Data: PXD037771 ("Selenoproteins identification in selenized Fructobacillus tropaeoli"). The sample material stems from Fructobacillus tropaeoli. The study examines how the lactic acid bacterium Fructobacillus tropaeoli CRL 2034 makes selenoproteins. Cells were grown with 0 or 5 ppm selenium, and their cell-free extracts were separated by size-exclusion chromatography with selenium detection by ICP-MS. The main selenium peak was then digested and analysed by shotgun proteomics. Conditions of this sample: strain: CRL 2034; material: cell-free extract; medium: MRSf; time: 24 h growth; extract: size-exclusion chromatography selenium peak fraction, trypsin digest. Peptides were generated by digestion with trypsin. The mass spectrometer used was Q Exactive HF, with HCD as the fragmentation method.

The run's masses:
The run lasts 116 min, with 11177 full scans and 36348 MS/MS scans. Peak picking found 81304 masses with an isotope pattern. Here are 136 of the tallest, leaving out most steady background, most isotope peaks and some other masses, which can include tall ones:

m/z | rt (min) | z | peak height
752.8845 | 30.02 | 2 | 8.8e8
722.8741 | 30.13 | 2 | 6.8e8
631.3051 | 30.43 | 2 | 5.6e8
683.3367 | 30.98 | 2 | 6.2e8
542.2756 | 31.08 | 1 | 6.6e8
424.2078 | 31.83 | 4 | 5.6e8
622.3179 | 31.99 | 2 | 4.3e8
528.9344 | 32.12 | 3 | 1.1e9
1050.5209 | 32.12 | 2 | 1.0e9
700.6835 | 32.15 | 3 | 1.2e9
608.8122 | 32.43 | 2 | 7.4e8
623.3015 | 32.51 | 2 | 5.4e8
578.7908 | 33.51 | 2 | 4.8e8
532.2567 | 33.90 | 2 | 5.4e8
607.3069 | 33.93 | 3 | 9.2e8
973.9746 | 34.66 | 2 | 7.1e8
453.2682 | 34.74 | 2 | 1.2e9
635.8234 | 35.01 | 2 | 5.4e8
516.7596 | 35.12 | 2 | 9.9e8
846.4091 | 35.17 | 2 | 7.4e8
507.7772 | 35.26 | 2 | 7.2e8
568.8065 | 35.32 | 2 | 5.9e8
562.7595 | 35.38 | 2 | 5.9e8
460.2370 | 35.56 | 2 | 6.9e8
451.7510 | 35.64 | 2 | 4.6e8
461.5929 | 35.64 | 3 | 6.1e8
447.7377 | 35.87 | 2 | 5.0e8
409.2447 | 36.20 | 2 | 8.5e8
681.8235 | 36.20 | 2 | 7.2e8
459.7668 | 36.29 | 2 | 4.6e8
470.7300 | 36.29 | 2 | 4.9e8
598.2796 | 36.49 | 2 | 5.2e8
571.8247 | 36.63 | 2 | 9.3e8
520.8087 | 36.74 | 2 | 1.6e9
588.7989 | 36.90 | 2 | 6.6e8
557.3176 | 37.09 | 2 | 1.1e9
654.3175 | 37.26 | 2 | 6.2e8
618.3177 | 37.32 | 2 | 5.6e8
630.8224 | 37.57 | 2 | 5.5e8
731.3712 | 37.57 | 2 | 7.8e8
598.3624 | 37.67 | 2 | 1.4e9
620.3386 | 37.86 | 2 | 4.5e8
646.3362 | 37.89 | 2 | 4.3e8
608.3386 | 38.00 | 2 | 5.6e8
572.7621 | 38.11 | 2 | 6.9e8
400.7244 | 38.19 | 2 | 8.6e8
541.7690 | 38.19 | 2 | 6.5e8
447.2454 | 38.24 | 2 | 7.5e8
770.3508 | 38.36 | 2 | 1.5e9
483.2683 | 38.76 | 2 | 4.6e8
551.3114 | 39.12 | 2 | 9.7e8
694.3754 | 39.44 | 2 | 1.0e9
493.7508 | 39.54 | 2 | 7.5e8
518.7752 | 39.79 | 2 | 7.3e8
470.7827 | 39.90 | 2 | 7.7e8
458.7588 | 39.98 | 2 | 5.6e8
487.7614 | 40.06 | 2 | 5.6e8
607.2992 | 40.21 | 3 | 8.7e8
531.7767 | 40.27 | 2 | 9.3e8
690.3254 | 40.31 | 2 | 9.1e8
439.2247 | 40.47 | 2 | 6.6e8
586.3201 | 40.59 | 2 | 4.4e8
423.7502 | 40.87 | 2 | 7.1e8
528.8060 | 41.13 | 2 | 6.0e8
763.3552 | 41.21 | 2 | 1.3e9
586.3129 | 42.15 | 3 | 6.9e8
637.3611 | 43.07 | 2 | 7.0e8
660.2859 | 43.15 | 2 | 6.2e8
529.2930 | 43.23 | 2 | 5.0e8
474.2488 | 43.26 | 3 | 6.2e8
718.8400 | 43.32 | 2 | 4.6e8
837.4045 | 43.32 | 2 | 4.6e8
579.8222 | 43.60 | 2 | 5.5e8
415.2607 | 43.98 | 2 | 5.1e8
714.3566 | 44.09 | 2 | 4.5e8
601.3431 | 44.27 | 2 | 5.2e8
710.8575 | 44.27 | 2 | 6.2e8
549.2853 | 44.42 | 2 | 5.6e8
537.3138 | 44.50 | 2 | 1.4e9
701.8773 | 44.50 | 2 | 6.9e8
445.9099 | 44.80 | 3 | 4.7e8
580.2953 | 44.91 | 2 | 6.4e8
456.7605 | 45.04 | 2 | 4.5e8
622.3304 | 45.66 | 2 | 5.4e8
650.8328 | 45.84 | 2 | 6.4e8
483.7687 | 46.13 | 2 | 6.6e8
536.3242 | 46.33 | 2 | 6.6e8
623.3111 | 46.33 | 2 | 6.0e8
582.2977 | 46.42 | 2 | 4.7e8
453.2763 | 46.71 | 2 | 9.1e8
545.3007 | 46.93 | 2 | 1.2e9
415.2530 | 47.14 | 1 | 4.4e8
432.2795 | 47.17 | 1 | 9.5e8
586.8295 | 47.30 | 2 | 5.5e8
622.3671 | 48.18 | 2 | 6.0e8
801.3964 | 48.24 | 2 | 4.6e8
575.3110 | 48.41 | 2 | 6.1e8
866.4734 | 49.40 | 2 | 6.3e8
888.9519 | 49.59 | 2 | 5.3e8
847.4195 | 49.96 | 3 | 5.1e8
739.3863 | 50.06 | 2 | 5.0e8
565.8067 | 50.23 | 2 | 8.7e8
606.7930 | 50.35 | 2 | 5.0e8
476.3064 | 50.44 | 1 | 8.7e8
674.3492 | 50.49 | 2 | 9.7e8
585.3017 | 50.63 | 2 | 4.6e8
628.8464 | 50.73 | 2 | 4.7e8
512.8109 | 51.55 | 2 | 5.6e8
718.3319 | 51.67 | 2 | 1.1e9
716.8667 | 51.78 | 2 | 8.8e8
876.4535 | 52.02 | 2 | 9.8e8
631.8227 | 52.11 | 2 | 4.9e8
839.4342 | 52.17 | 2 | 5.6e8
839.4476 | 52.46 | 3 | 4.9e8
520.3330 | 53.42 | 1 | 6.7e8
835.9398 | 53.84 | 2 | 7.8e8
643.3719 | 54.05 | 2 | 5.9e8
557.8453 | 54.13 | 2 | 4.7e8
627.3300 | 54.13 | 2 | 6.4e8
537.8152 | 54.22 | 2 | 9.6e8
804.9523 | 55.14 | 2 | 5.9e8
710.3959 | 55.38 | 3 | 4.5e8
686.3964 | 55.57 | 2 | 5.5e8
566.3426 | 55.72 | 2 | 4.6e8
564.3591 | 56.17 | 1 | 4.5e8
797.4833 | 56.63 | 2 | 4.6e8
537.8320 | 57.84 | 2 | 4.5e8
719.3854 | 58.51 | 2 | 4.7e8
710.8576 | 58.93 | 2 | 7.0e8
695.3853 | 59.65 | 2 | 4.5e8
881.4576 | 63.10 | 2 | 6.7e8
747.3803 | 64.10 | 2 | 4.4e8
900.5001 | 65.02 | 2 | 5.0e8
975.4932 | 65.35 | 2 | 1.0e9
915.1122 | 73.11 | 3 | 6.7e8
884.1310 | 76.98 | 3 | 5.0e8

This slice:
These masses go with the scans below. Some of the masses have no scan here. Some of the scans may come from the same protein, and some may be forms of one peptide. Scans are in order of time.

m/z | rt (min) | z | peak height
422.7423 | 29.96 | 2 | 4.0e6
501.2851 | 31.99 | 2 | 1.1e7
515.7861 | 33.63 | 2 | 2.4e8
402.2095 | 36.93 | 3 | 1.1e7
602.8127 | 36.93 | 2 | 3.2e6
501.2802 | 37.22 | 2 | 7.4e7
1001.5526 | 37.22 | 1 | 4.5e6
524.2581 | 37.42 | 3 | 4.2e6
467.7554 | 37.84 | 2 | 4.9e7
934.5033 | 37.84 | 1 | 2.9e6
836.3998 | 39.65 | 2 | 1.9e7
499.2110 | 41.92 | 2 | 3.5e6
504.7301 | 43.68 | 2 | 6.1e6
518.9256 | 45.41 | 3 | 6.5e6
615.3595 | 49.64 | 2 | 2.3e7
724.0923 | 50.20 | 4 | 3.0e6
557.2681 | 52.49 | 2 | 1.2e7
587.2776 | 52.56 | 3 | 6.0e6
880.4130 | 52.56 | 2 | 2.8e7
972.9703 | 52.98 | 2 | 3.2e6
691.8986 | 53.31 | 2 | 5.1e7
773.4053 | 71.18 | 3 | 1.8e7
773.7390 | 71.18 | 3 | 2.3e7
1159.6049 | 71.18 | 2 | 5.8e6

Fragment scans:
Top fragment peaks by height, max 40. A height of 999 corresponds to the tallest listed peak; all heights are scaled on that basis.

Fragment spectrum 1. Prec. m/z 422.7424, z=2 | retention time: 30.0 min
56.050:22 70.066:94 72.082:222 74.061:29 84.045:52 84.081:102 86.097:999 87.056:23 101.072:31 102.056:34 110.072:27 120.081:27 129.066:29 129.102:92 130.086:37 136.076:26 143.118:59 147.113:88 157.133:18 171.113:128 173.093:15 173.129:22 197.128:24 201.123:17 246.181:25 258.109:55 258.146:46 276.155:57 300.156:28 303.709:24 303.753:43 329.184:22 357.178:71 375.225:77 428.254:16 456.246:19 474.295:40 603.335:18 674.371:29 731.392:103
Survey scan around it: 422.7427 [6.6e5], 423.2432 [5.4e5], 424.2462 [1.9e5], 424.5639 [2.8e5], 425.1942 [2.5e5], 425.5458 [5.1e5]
Fragment annotation:
147.113 y1
276.155 y2
375.225 y3
474.295 y4
603.335 y5
674.371 y6
731.392 y7
171.113 b2
129.102 y1-H2O
130.086 y1-NH3
258.146 y2-H2O
143.118 a2
101.072 int(GA-CO)
129.066 int(GA)
258.109 int(GAE)
300.156 int(AEV)
357.178 int(GAEV)
72.082 imm(V)
84.045 imm(E-H2O)
84.081 imm(K-NH3)
86.097 imm(L/I)
102.056 imm(E)
Possible identities:
* LGAEVVEK: 0.99
From: Glycine--tRNA ligase beta subunit (glyS, A0A3F3GXN6)

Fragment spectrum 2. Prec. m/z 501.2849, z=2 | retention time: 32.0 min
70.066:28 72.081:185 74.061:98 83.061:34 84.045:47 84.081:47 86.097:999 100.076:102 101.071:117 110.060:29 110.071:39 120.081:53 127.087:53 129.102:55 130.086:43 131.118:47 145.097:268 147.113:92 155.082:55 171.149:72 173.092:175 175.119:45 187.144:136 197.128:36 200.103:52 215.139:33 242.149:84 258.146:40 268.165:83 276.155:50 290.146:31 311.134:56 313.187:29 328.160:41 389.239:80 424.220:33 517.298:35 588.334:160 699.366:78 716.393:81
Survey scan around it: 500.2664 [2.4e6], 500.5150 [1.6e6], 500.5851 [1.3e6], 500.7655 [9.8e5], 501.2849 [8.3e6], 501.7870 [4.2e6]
Fragment annotation:
147.113 y1
276.155 y2
389.239 y3
517.298 y4
588.334 y5
716.393 y6
173.092 b2
129.102 y1-H2O
130.086 y1-NH3
258.146 y2-H2O
699.366 y6-NH3
155.082 b2-H2O
268.165 b3-H2O
145.097 a2
187.144 int(TI-CO)
197.128 int(TI-H2O)
200.103 int(QA)
215.139 int(TI)
242.149 int(IQ)
313.187 int(IQA)
328.160 int(QAQ)
74.061 imm(T)
84.045 imm(E-H2O)
84.081 imm(K-NH3)
86.097 imm(L/I)
101.071 imm(Q)
Possible identities:
* ATIQAQLEK: 0.99
From: Glycine--tRNA ligase beta subunit (glyS, A0A3F3GXN6)

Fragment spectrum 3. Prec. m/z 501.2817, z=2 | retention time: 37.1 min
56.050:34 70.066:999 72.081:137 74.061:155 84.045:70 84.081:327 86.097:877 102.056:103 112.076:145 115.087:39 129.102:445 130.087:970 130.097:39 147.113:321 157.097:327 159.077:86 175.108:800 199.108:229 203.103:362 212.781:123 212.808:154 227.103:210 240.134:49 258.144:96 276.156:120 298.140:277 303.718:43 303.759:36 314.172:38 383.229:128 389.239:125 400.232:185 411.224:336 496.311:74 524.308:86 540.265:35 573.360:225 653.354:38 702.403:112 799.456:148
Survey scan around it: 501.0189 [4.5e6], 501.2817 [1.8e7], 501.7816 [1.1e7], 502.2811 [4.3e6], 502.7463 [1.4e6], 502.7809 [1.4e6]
Fragment annotation:
147.113 y1
276.156 y2
389.239 y3
573.360 y5
702.403 y6
799.456 y7
400.232 y7++
203.103 b2
129.102 y1-H2O
130.087 y1-NH3
258.144 y2-H2O
74.061 a1
175.108 a2
199.108 int(TP)
227.103 int(PE)
298.140 int(PEA)
314.172 int(EAL)
411.224 int(PEAL)
524.308 int(PEALI)
653.354 int(PEALIE)
70.066 imm(P)
84.045 imm(E-H2O)
84.081 imm(K-NH3)
86.097 imm(L/I)
102.056 imm(E)
Possible identities:
* TTPEALIEK: 0.99
From: Glycine--tRNA ligase beta subunit (glyS, A0A3F3GXN6)

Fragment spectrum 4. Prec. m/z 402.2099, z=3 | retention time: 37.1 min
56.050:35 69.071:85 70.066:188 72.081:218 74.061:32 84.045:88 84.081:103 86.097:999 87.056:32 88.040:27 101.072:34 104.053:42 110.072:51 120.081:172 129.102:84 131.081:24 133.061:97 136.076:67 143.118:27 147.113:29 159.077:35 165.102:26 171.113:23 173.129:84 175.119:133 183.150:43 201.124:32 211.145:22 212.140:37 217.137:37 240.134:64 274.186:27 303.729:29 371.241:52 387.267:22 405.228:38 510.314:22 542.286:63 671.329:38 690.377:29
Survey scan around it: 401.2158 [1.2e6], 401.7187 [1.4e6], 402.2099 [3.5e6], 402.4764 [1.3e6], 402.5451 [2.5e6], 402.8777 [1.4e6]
Fragment annotation:
175.119 y1
274.186 y2
405.228 y3
542.286 y4
671.329 y5
171.113 b2
143.118 a2
131.081 int(GT-CO)
159.077 int(GT)
173.129 int(TV-CO)
201.124 int(TV)
72.081 imm(V)
74.061 imm(T)
84.045 imm(E-H2O)
86.097 imm(L/I)
104.053 imm(M)
110.072 imm(H)
136.076 imm(Y)
Possible identities:
* IGTVYEHMVR: 0.99
From: Glycine--tRNA ligase beta subunit (glyS, A0A3F3GXN6)

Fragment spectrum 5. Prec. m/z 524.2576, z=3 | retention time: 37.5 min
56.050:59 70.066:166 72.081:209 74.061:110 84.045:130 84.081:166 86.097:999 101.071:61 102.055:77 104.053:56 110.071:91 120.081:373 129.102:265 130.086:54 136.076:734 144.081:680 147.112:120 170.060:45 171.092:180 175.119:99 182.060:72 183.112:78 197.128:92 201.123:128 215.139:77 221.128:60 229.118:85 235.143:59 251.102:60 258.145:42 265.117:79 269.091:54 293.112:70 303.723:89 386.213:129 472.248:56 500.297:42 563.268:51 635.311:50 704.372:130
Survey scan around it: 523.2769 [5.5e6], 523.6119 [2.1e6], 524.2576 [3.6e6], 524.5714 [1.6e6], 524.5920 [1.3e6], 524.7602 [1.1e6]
Fragment annotation:
175.119 y1
704.372 y6
229.118 b2
201.123 a2
265.117 int(YE-CO)
293.112 int(YE)
70.066 imm(P)
74.061 imm(T)
84.045 imm(E-H2O)
84.081 imm(K-NH3)
86.097 imm(L/I)
102.055 imm(E)
104.053 imm(M)
120.081 imm(F)
136.076 imm(Y)
Possible identities:
* LDYEAM(ox)KPFSTPR: 0.90
From: Glycine--tRNA ligase beta subunit (glyS, A0A3F3GXN6)

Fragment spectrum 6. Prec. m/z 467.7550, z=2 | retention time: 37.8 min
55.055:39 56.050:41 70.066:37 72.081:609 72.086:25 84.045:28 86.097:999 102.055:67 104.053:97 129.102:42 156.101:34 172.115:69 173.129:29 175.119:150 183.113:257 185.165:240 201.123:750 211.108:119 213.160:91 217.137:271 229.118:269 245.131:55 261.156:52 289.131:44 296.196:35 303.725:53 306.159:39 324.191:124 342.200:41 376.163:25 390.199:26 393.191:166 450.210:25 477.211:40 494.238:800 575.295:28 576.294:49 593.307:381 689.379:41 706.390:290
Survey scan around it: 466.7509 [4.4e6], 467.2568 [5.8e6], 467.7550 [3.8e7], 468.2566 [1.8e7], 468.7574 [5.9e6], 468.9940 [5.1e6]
Fragment annotation:
175.119 y1
306.159 y2
393.191 y3
494.238 y4
593.307 y5
706.390 y6
229.118 b2
342.200 b3
289.131 y2-NH3
376.163 y3-NH3
477.211 y4-NH3
575.295 y5-H2O
211.108 b2-H2O
324.191 b3-H2O
102.055 a1
201.123 a2
185.165 int(VL-CO)
213.160 int(VL)
72.081 imm(V)
84.045 imm(E-H2O)
86.097 imm(L/I)
104.053 imm(M)
Possible identities:
* EVLVTSMR: 0.99
From: Glycine--tRNA ligase beta subunit (glyS, A0A3F3GXN6)

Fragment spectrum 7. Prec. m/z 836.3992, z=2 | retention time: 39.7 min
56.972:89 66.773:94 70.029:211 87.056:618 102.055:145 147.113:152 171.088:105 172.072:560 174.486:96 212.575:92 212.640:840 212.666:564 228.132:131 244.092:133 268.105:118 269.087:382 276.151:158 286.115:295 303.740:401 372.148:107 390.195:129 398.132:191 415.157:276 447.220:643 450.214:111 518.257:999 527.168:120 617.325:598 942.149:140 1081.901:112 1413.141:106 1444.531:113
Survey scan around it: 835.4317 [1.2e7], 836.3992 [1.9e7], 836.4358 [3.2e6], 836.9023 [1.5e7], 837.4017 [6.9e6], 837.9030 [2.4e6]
Fragment annotation:
147.113 y1
390.195 y3
447.220 y4
518.257 y5
617.325 y6
172.072 b2
286.115 b3
415.157 b4
268.105 b3-H2O
269.087 b3-NH3
398.132 b4-NH3
527.168 b5-NH3
87.056 a1
244.092 int(NE)
372.148 int(AGNE)
102.055 imm(E)
Possible identities:
* NGNEENLANVVAGNEK: 0.99
From: Glycine--tRNA ligase beta subunit (glyS, A0A3F3GXN6)

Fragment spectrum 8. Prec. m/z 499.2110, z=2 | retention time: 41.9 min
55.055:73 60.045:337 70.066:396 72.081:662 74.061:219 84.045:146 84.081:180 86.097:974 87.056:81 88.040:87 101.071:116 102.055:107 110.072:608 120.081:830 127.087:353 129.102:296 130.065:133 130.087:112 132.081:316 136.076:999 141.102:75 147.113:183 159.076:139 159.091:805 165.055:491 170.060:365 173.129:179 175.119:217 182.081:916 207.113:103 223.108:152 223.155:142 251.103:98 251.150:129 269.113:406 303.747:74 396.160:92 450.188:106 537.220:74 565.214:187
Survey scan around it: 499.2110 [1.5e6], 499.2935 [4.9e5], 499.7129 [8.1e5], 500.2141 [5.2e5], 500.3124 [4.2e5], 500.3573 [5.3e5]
Fragment annotation:
182.081 y1
269.113 y2
251.103 y2-H2O
565.214 b5-NH3
396.160 int(GNHS)
60.045 imm(S)
87.056 imm(N)
110.072 imm(H)
120.081 imm(F)
136.076 imm(Y)
159.091 imm(W)
Possible identities:
* WGNHSFSY: 0.55
From: Glycine--tRNA ligase beta subunit (glyS, A0A3F3GXN6), if the peptide is right

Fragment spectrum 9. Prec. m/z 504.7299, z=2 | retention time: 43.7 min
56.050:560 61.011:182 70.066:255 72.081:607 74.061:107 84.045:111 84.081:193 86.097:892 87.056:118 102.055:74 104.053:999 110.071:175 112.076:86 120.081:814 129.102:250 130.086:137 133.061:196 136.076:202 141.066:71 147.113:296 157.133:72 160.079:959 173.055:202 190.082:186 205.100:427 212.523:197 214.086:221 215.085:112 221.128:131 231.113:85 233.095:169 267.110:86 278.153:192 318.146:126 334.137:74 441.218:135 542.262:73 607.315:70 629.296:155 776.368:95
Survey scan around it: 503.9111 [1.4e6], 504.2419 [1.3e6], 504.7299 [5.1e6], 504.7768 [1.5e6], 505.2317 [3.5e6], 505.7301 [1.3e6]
Fragment annotation:
147.113 y1
278.153 y2
441.218 y3
542.262 y4
629.296 y5
776.368 y6
233.095 b2
129.102 y1-H2O
130.086 y1-NH3
215.085 b2-H2O
205.100 a2
74.061 imm(T)
84.081 imm(K-NH3)
104.053 imm(M)
120.081 imm(F)
136.076 imm(Y)
Possible identities:
* MTFSTYMK: 0.99
From: Glycine--tRNA ligase beta subunit (glyS, A0A3F3GXN6)

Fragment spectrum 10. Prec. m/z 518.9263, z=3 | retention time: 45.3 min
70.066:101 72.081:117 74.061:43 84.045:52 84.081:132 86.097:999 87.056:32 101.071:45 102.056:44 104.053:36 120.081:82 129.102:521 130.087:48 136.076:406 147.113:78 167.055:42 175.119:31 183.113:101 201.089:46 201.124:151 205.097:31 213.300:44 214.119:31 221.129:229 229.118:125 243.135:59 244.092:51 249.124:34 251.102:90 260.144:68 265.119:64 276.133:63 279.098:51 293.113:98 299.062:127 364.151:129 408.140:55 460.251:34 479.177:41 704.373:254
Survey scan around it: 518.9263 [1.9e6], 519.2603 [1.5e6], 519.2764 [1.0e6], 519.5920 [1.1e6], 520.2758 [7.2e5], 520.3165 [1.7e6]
Relative to scan 5, this peptide measures about 15.99 Da lighter. Shared peaks include scan 5's b2, y1 and y6.
Fragment annotation:
175.119 y1
460.251 y4
704.373 y6
229.118 b2
201.124 a2
201.089 int(EA)
251.102 int(DY-CO)
260.144 int(MK)
265.119 int(YE-CO)
279.098 int(DY)
293.113 int(YE)
364.151 int(YEA)
408.140 int(DYE)
479.177 int(DYEA)
70.066 imm(P)
74.061 imm(T)
84.045 imm(E-H2O)
84.081 imm(K-NH3)
86.097 imm(L/I)
102.056 imm(E)
104.053 imm(M)
120.081 imm(F)
136.076 imm(Y)
Possible identities:
* LDYEAMKPFSTPR: 0.90
From: Glycine--tRNA ligase beta subunit (glyS, A0A3F3GXN6)

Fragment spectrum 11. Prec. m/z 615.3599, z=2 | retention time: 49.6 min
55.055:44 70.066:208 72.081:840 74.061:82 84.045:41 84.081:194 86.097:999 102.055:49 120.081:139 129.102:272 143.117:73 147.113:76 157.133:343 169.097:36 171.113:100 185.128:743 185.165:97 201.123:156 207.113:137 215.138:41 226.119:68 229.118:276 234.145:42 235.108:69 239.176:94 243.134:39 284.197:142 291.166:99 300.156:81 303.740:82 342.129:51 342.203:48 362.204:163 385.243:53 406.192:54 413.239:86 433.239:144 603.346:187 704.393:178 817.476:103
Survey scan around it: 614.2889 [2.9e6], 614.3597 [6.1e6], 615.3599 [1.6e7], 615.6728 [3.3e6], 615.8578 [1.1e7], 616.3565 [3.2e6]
Fragment annotation:
147.113 y1
234.145 y2
291.166 y3
362.204 y4
433.239 y5
603.346 y7
704.393 y8
817.476 y9
185.128 b2
284.197 b3
413.239 b4
129.102 y1-H2O
157.133 a2
385.243 a4
143.117 int(AV-CO)
171.113 int(AV)
201.123 int(VE-CO)
215.138 int(LT)
229.118 int(VE)
243.134 int(EL)
300.156 int(AVE)
342.203 int(VEL)
72.081 imm(V)
74.061 imm(T)
84.045 imm(E-H2O)
84.081 imm(K-NH3)
86.097 imm(L/I)
102.055 imm(E)
Possible identities:
* LAVELTGLAAGSK: 0.99
From: Glycine--tRNA ligase beta subunit (glyS, A0A3F3GXN6)

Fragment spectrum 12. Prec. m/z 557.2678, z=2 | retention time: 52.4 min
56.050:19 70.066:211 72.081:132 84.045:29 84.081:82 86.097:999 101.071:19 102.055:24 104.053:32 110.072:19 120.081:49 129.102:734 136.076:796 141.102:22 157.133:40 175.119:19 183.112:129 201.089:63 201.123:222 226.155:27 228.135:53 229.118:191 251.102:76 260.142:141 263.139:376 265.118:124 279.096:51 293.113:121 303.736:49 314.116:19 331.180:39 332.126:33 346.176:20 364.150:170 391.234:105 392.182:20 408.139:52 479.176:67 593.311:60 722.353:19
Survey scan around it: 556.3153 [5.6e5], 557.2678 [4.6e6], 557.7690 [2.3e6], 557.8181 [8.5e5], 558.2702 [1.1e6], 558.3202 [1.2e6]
Fragment annotation:
263.139 y2
391.234 y3
593.311 y5
722.353 y6
229.118 b2
392.182 b3
201.123 a2
201.089 int(EA)
226.155 int(KP)
251.102 int(DY-CO)
260.142 int(MK)
265.118 int(YE-CO)
279.096 int(DY)
293.113 int(YE)
314.116 int(EAM-H2O)
331.180 int(AMK)
332.126 int(EAM)
364.150 int(YEA)
408.139 int(DYE)
479.176 int(DYEA)
70.066 imm(P)
84.045 imm(E-H2O)
84.081 imm(K-NH3)
86.097 imm(L/I)
102.055 imm(E)
104.053 imm(M)
120.081 imm(F)
136.076 imm(Y)
Possible identities:
* LDYEAMKPF: 0.98
From: Glycine--tRNA ligase beta subunit (glyS, A0A3F3GXN6)

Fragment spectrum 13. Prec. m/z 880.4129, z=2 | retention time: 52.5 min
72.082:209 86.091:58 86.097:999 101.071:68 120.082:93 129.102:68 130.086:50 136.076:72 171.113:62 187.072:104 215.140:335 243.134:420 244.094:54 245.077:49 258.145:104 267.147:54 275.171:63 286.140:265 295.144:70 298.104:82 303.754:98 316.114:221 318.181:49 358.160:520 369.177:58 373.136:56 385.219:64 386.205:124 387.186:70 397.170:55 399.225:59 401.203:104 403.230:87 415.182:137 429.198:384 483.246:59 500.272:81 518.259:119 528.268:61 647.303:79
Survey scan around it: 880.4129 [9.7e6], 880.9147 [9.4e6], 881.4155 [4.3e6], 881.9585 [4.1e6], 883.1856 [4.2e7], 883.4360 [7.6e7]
Fragment annotation:
275.171 y2
403.230 y3
518.259 y4
647.303 y5
243.134 b2
358.160 b3
429.198 b4
528.268 b5
129.102 y1-H2O
130.086 y1-NH3
258.145 y2-NH3
385.219 y3-H2O
386.205 y3-NH3
215.140 a2
401.203 a4
500.272 a5
171.113 int(AV)
187.072 int(DA)
244.094 int(DQ)
245.077 int(ED)
267.147 int(FF-CO)
286.140 int(DAV)
295.144 int(FF)
298.104 int(EDA-H2O)
316.114 int(EDA)
318.181 int(AVF)
373.136 int(QED)
415.182 int(EDAV)
72.082 imm(V)
86.097 imm(L/I)
101.071 imm(Q)
120.082 imm(F)
136.076 imm(Y)
Possible identities:
* LEDAVFFYQEDQQK: 0.99
From: Glycine--tRNA ligase beta subunit (glyS, A0A3F3GXN6)

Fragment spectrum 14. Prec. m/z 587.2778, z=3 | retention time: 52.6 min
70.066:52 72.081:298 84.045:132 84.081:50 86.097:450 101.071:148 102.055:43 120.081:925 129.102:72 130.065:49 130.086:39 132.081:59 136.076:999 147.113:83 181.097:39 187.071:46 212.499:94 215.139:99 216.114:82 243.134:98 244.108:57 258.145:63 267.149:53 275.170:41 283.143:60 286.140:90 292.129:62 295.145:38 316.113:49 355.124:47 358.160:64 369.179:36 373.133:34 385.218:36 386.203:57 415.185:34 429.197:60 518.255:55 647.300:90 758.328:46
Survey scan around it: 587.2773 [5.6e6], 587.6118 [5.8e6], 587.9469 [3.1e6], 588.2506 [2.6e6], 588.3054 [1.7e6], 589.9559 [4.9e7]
Same neutral mass as scan 13, in a different charge state and at about the same time. Shared peaks include scan 13's b2, b3, b4, y2, y4 and y5.
Fragment annotation:
147.113 y1
275.170 y2
518.255 y4
647.300 y5
243.134 b2
358.160 b3
429.197 b4
129.102 y1-H2O
130.086 y1-NH3
258.145 y2-NH3
385.218 y3-H2O
386.203 y3-NH3
758.328 y6-NH3
215.139 a2
187.071 int(DA)
267.149 int(FF-CO)
286.140 int(DAV)
292.129 int(YQ)
295.145 int(FF)
316.113 int(EDA)
355.124 int(QED-H2O)
373.133 int(QED)
415.185 int(EDAV)
72.081 imm(V)
84.045 imm(E-H2O)
84.081 imm(K-NH3)
86.097 imm(L/I)
101.071 imm(Q)
102.055 imm(E)
120.081 imm(F)
136.076 imm(Y)
Possible identities:
* LEDAVFFYQEDQQK: 0.99
From: Glycine--tRNA ligase beta subunit (glyS, A0A3F3GXN6)

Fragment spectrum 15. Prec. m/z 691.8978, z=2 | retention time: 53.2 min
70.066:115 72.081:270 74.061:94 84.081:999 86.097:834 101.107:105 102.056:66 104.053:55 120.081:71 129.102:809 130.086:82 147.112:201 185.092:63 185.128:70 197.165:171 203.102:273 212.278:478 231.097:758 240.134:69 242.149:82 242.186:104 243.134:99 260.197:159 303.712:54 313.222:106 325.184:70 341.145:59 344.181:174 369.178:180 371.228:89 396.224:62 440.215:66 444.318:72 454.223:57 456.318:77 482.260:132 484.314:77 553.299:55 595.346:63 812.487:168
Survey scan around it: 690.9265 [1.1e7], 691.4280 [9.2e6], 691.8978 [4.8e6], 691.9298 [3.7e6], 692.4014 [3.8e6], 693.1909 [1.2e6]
Fragment annotation:
147.112 y1
444.318 y4
812.487 y8
231.097 b2
344.181 b3
129.102 y1-H2O
130.086 y1-NH3
313.222 y3-H2O
553.299 b6-H2O
74.061 a1
203.102 a2
185.128 int(IA)
240.134 int(PAA)
242.149 int(IAG)
243.134 int(EI)
325.184 int(AGVP)
369.178 int(PAAE)
482.260 int(PAAEI)
595.346 int(PAAEIL)
70.066 imm(P)
72.081 imm(V)
84.081 imm(K-NH3)
86.097 imm(L/I)
101.107 imm(K)
102.056 imm(E)
Possible identities:
* TEIAGVPAAEILAK: 0.85
From: Glycine--tRNA ligase beta subunit (glyS, A0A3F3GXN6)

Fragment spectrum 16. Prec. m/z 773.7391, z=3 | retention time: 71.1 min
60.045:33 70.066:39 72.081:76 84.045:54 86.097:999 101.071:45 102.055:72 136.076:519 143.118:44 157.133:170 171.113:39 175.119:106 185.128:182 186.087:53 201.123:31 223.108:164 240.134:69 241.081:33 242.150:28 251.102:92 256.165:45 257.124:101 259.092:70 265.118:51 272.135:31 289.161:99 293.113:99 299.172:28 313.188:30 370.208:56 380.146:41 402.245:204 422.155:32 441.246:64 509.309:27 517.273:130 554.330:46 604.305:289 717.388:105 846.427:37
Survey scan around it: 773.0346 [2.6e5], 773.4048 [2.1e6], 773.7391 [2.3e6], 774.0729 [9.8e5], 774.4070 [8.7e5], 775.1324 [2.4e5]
Fragment annotation:
175.119 y1
289.161 y2
402.245 y3
517.273 y4
604.305 y5
717.388 y6
846.427 y7
185.128 b2
256.165 b3
313.188 b4
441.246 b5
554.330 b6
272.135 y2-NH3
157.133 a2
143.118 int(LG-CO)
171.113 int(LG)
186.087 int(GQ)
201.123 int(LS)
223.108 int(SY-CO)
241.081 int(EE-H2O)
242.150 int(QL)
251.102 int(SY)
257.124 int(AGQ)
259.092 int(EE)
265.118 int(YE-CO)
293.113 int(YE)
299.172 int(GQL)
370.208 int(LAGQ)
380.146 int(SYE)
422.155 int(YEE)
60.045 imm(S)
84.045 imm(E-H2O)
86.097 imm(L/I)
101.071 imm(Q)
102.055 imm(E)
136.076 imm(Y)
Possible identities:
* ALAGQLGQALGLSYEELSDLNR selected as M+1: 0.99
From: a variant or close relative of Glycine--tRNA ligase beta subunit (glyS, A0A3F3GXN6)

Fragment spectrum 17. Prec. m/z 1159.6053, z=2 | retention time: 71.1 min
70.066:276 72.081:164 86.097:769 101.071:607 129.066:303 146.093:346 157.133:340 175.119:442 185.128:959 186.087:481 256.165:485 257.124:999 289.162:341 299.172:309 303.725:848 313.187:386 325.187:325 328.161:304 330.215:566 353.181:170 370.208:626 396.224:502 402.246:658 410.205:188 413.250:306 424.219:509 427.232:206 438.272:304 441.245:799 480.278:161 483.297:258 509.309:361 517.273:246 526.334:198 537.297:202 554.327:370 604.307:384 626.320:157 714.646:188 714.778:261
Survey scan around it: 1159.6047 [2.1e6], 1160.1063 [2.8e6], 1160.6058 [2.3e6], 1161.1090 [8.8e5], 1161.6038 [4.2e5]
Fragment annotation:
175.119 y1
289.162 y2
402.246 y3
517.273 y4
604.307 y5
185.128 b2
256.165 b3
313.187 b4
441.245 b5
554.327 b6
424.219 b5-NH3
537.297 b6-NH3
157.133 a2
413.250 a5
526.334 a6
129.066 int(AG)
186.087 int(GQ)
257.124 int(AGQ)
299.172 int(GQL)
370.208 int(LAGQ)
427.232 int(QLGQ)
86.097 imm(L/I)
101.071 imm(Q)
Possible identities:
* ALAGQLGQALGLSYEELSDLNR: 0.90
From: a variant or close relative of Glycine--tRNA ligase beta subunit (glyS, A0A3F3GXN6)

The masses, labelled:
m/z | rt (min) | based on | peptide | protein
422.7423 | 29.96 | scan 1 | LGAEVVEK | glyS
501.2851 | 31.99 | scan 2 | ATIQAQLEK | glyS
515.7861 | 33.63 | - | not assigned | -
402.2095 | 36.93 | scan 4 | IGTVYEHMVR | glyS
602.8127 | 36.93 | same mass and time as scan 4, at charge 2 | IGTVYEHMVR | glyS
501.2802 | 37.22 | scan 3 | TTPEALIEK | glyS
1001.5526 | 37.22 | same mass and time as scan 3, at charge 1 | TTPEALIEK | glyS
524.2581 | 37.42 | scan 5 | LDYEAM(ox)KPFSTPR | glyS
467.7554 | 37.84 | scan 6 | EVLVTSMR | glyS
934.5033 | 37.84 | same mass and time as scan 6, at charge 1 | EVLVTSMR | glyS
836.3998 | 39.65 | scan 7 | NGNEENLANVVAGNEK | glyS
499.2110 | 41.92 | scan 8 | WGNHSFSY (uncertain) | glyS, if the peptide is right
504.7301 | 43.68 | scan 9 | MTFSTYMK | glyS
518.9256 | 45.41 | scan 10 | LDYEAMKPFSTPR | glyS
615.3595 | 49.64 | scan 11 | LAVELTGLAAGSK | glyS
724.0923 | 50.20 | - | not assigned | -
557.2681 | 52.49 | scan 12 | LDYEAMKPF | glyS
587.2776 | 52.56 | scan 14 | LEDAVFFYQEDQQK | glyS
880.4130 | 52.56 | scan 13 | LEDAVFFYQEDQQK | glyS
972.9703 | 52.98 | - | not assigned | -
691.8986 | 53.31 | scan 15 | TEIAGVPAAEILAK | glyS
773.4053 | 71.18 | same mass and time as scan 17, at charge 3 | ALAGQLGQALGLSYEELSDLNR | a variant or close relative of glyS
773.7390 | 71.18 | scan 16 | ALAGQLGQALGLSYEELSDLNR selected as M+1 | a variant or close relative of glyS
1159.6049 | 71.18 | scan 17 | ALAGQLGQALGLSYEELSDLNR | a variant or close relative of glyS

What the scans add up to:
- Scans 1, 2, 3, 4, 5, 6, 7, 9, 10, 11, 12, 13, 14, 15, 16 and 17: 13 peptides of Glycine--tRNA ligase beta subunit (glyS, A0A3F3GXN6) or of its close relatives. Scan 8 may belong here too.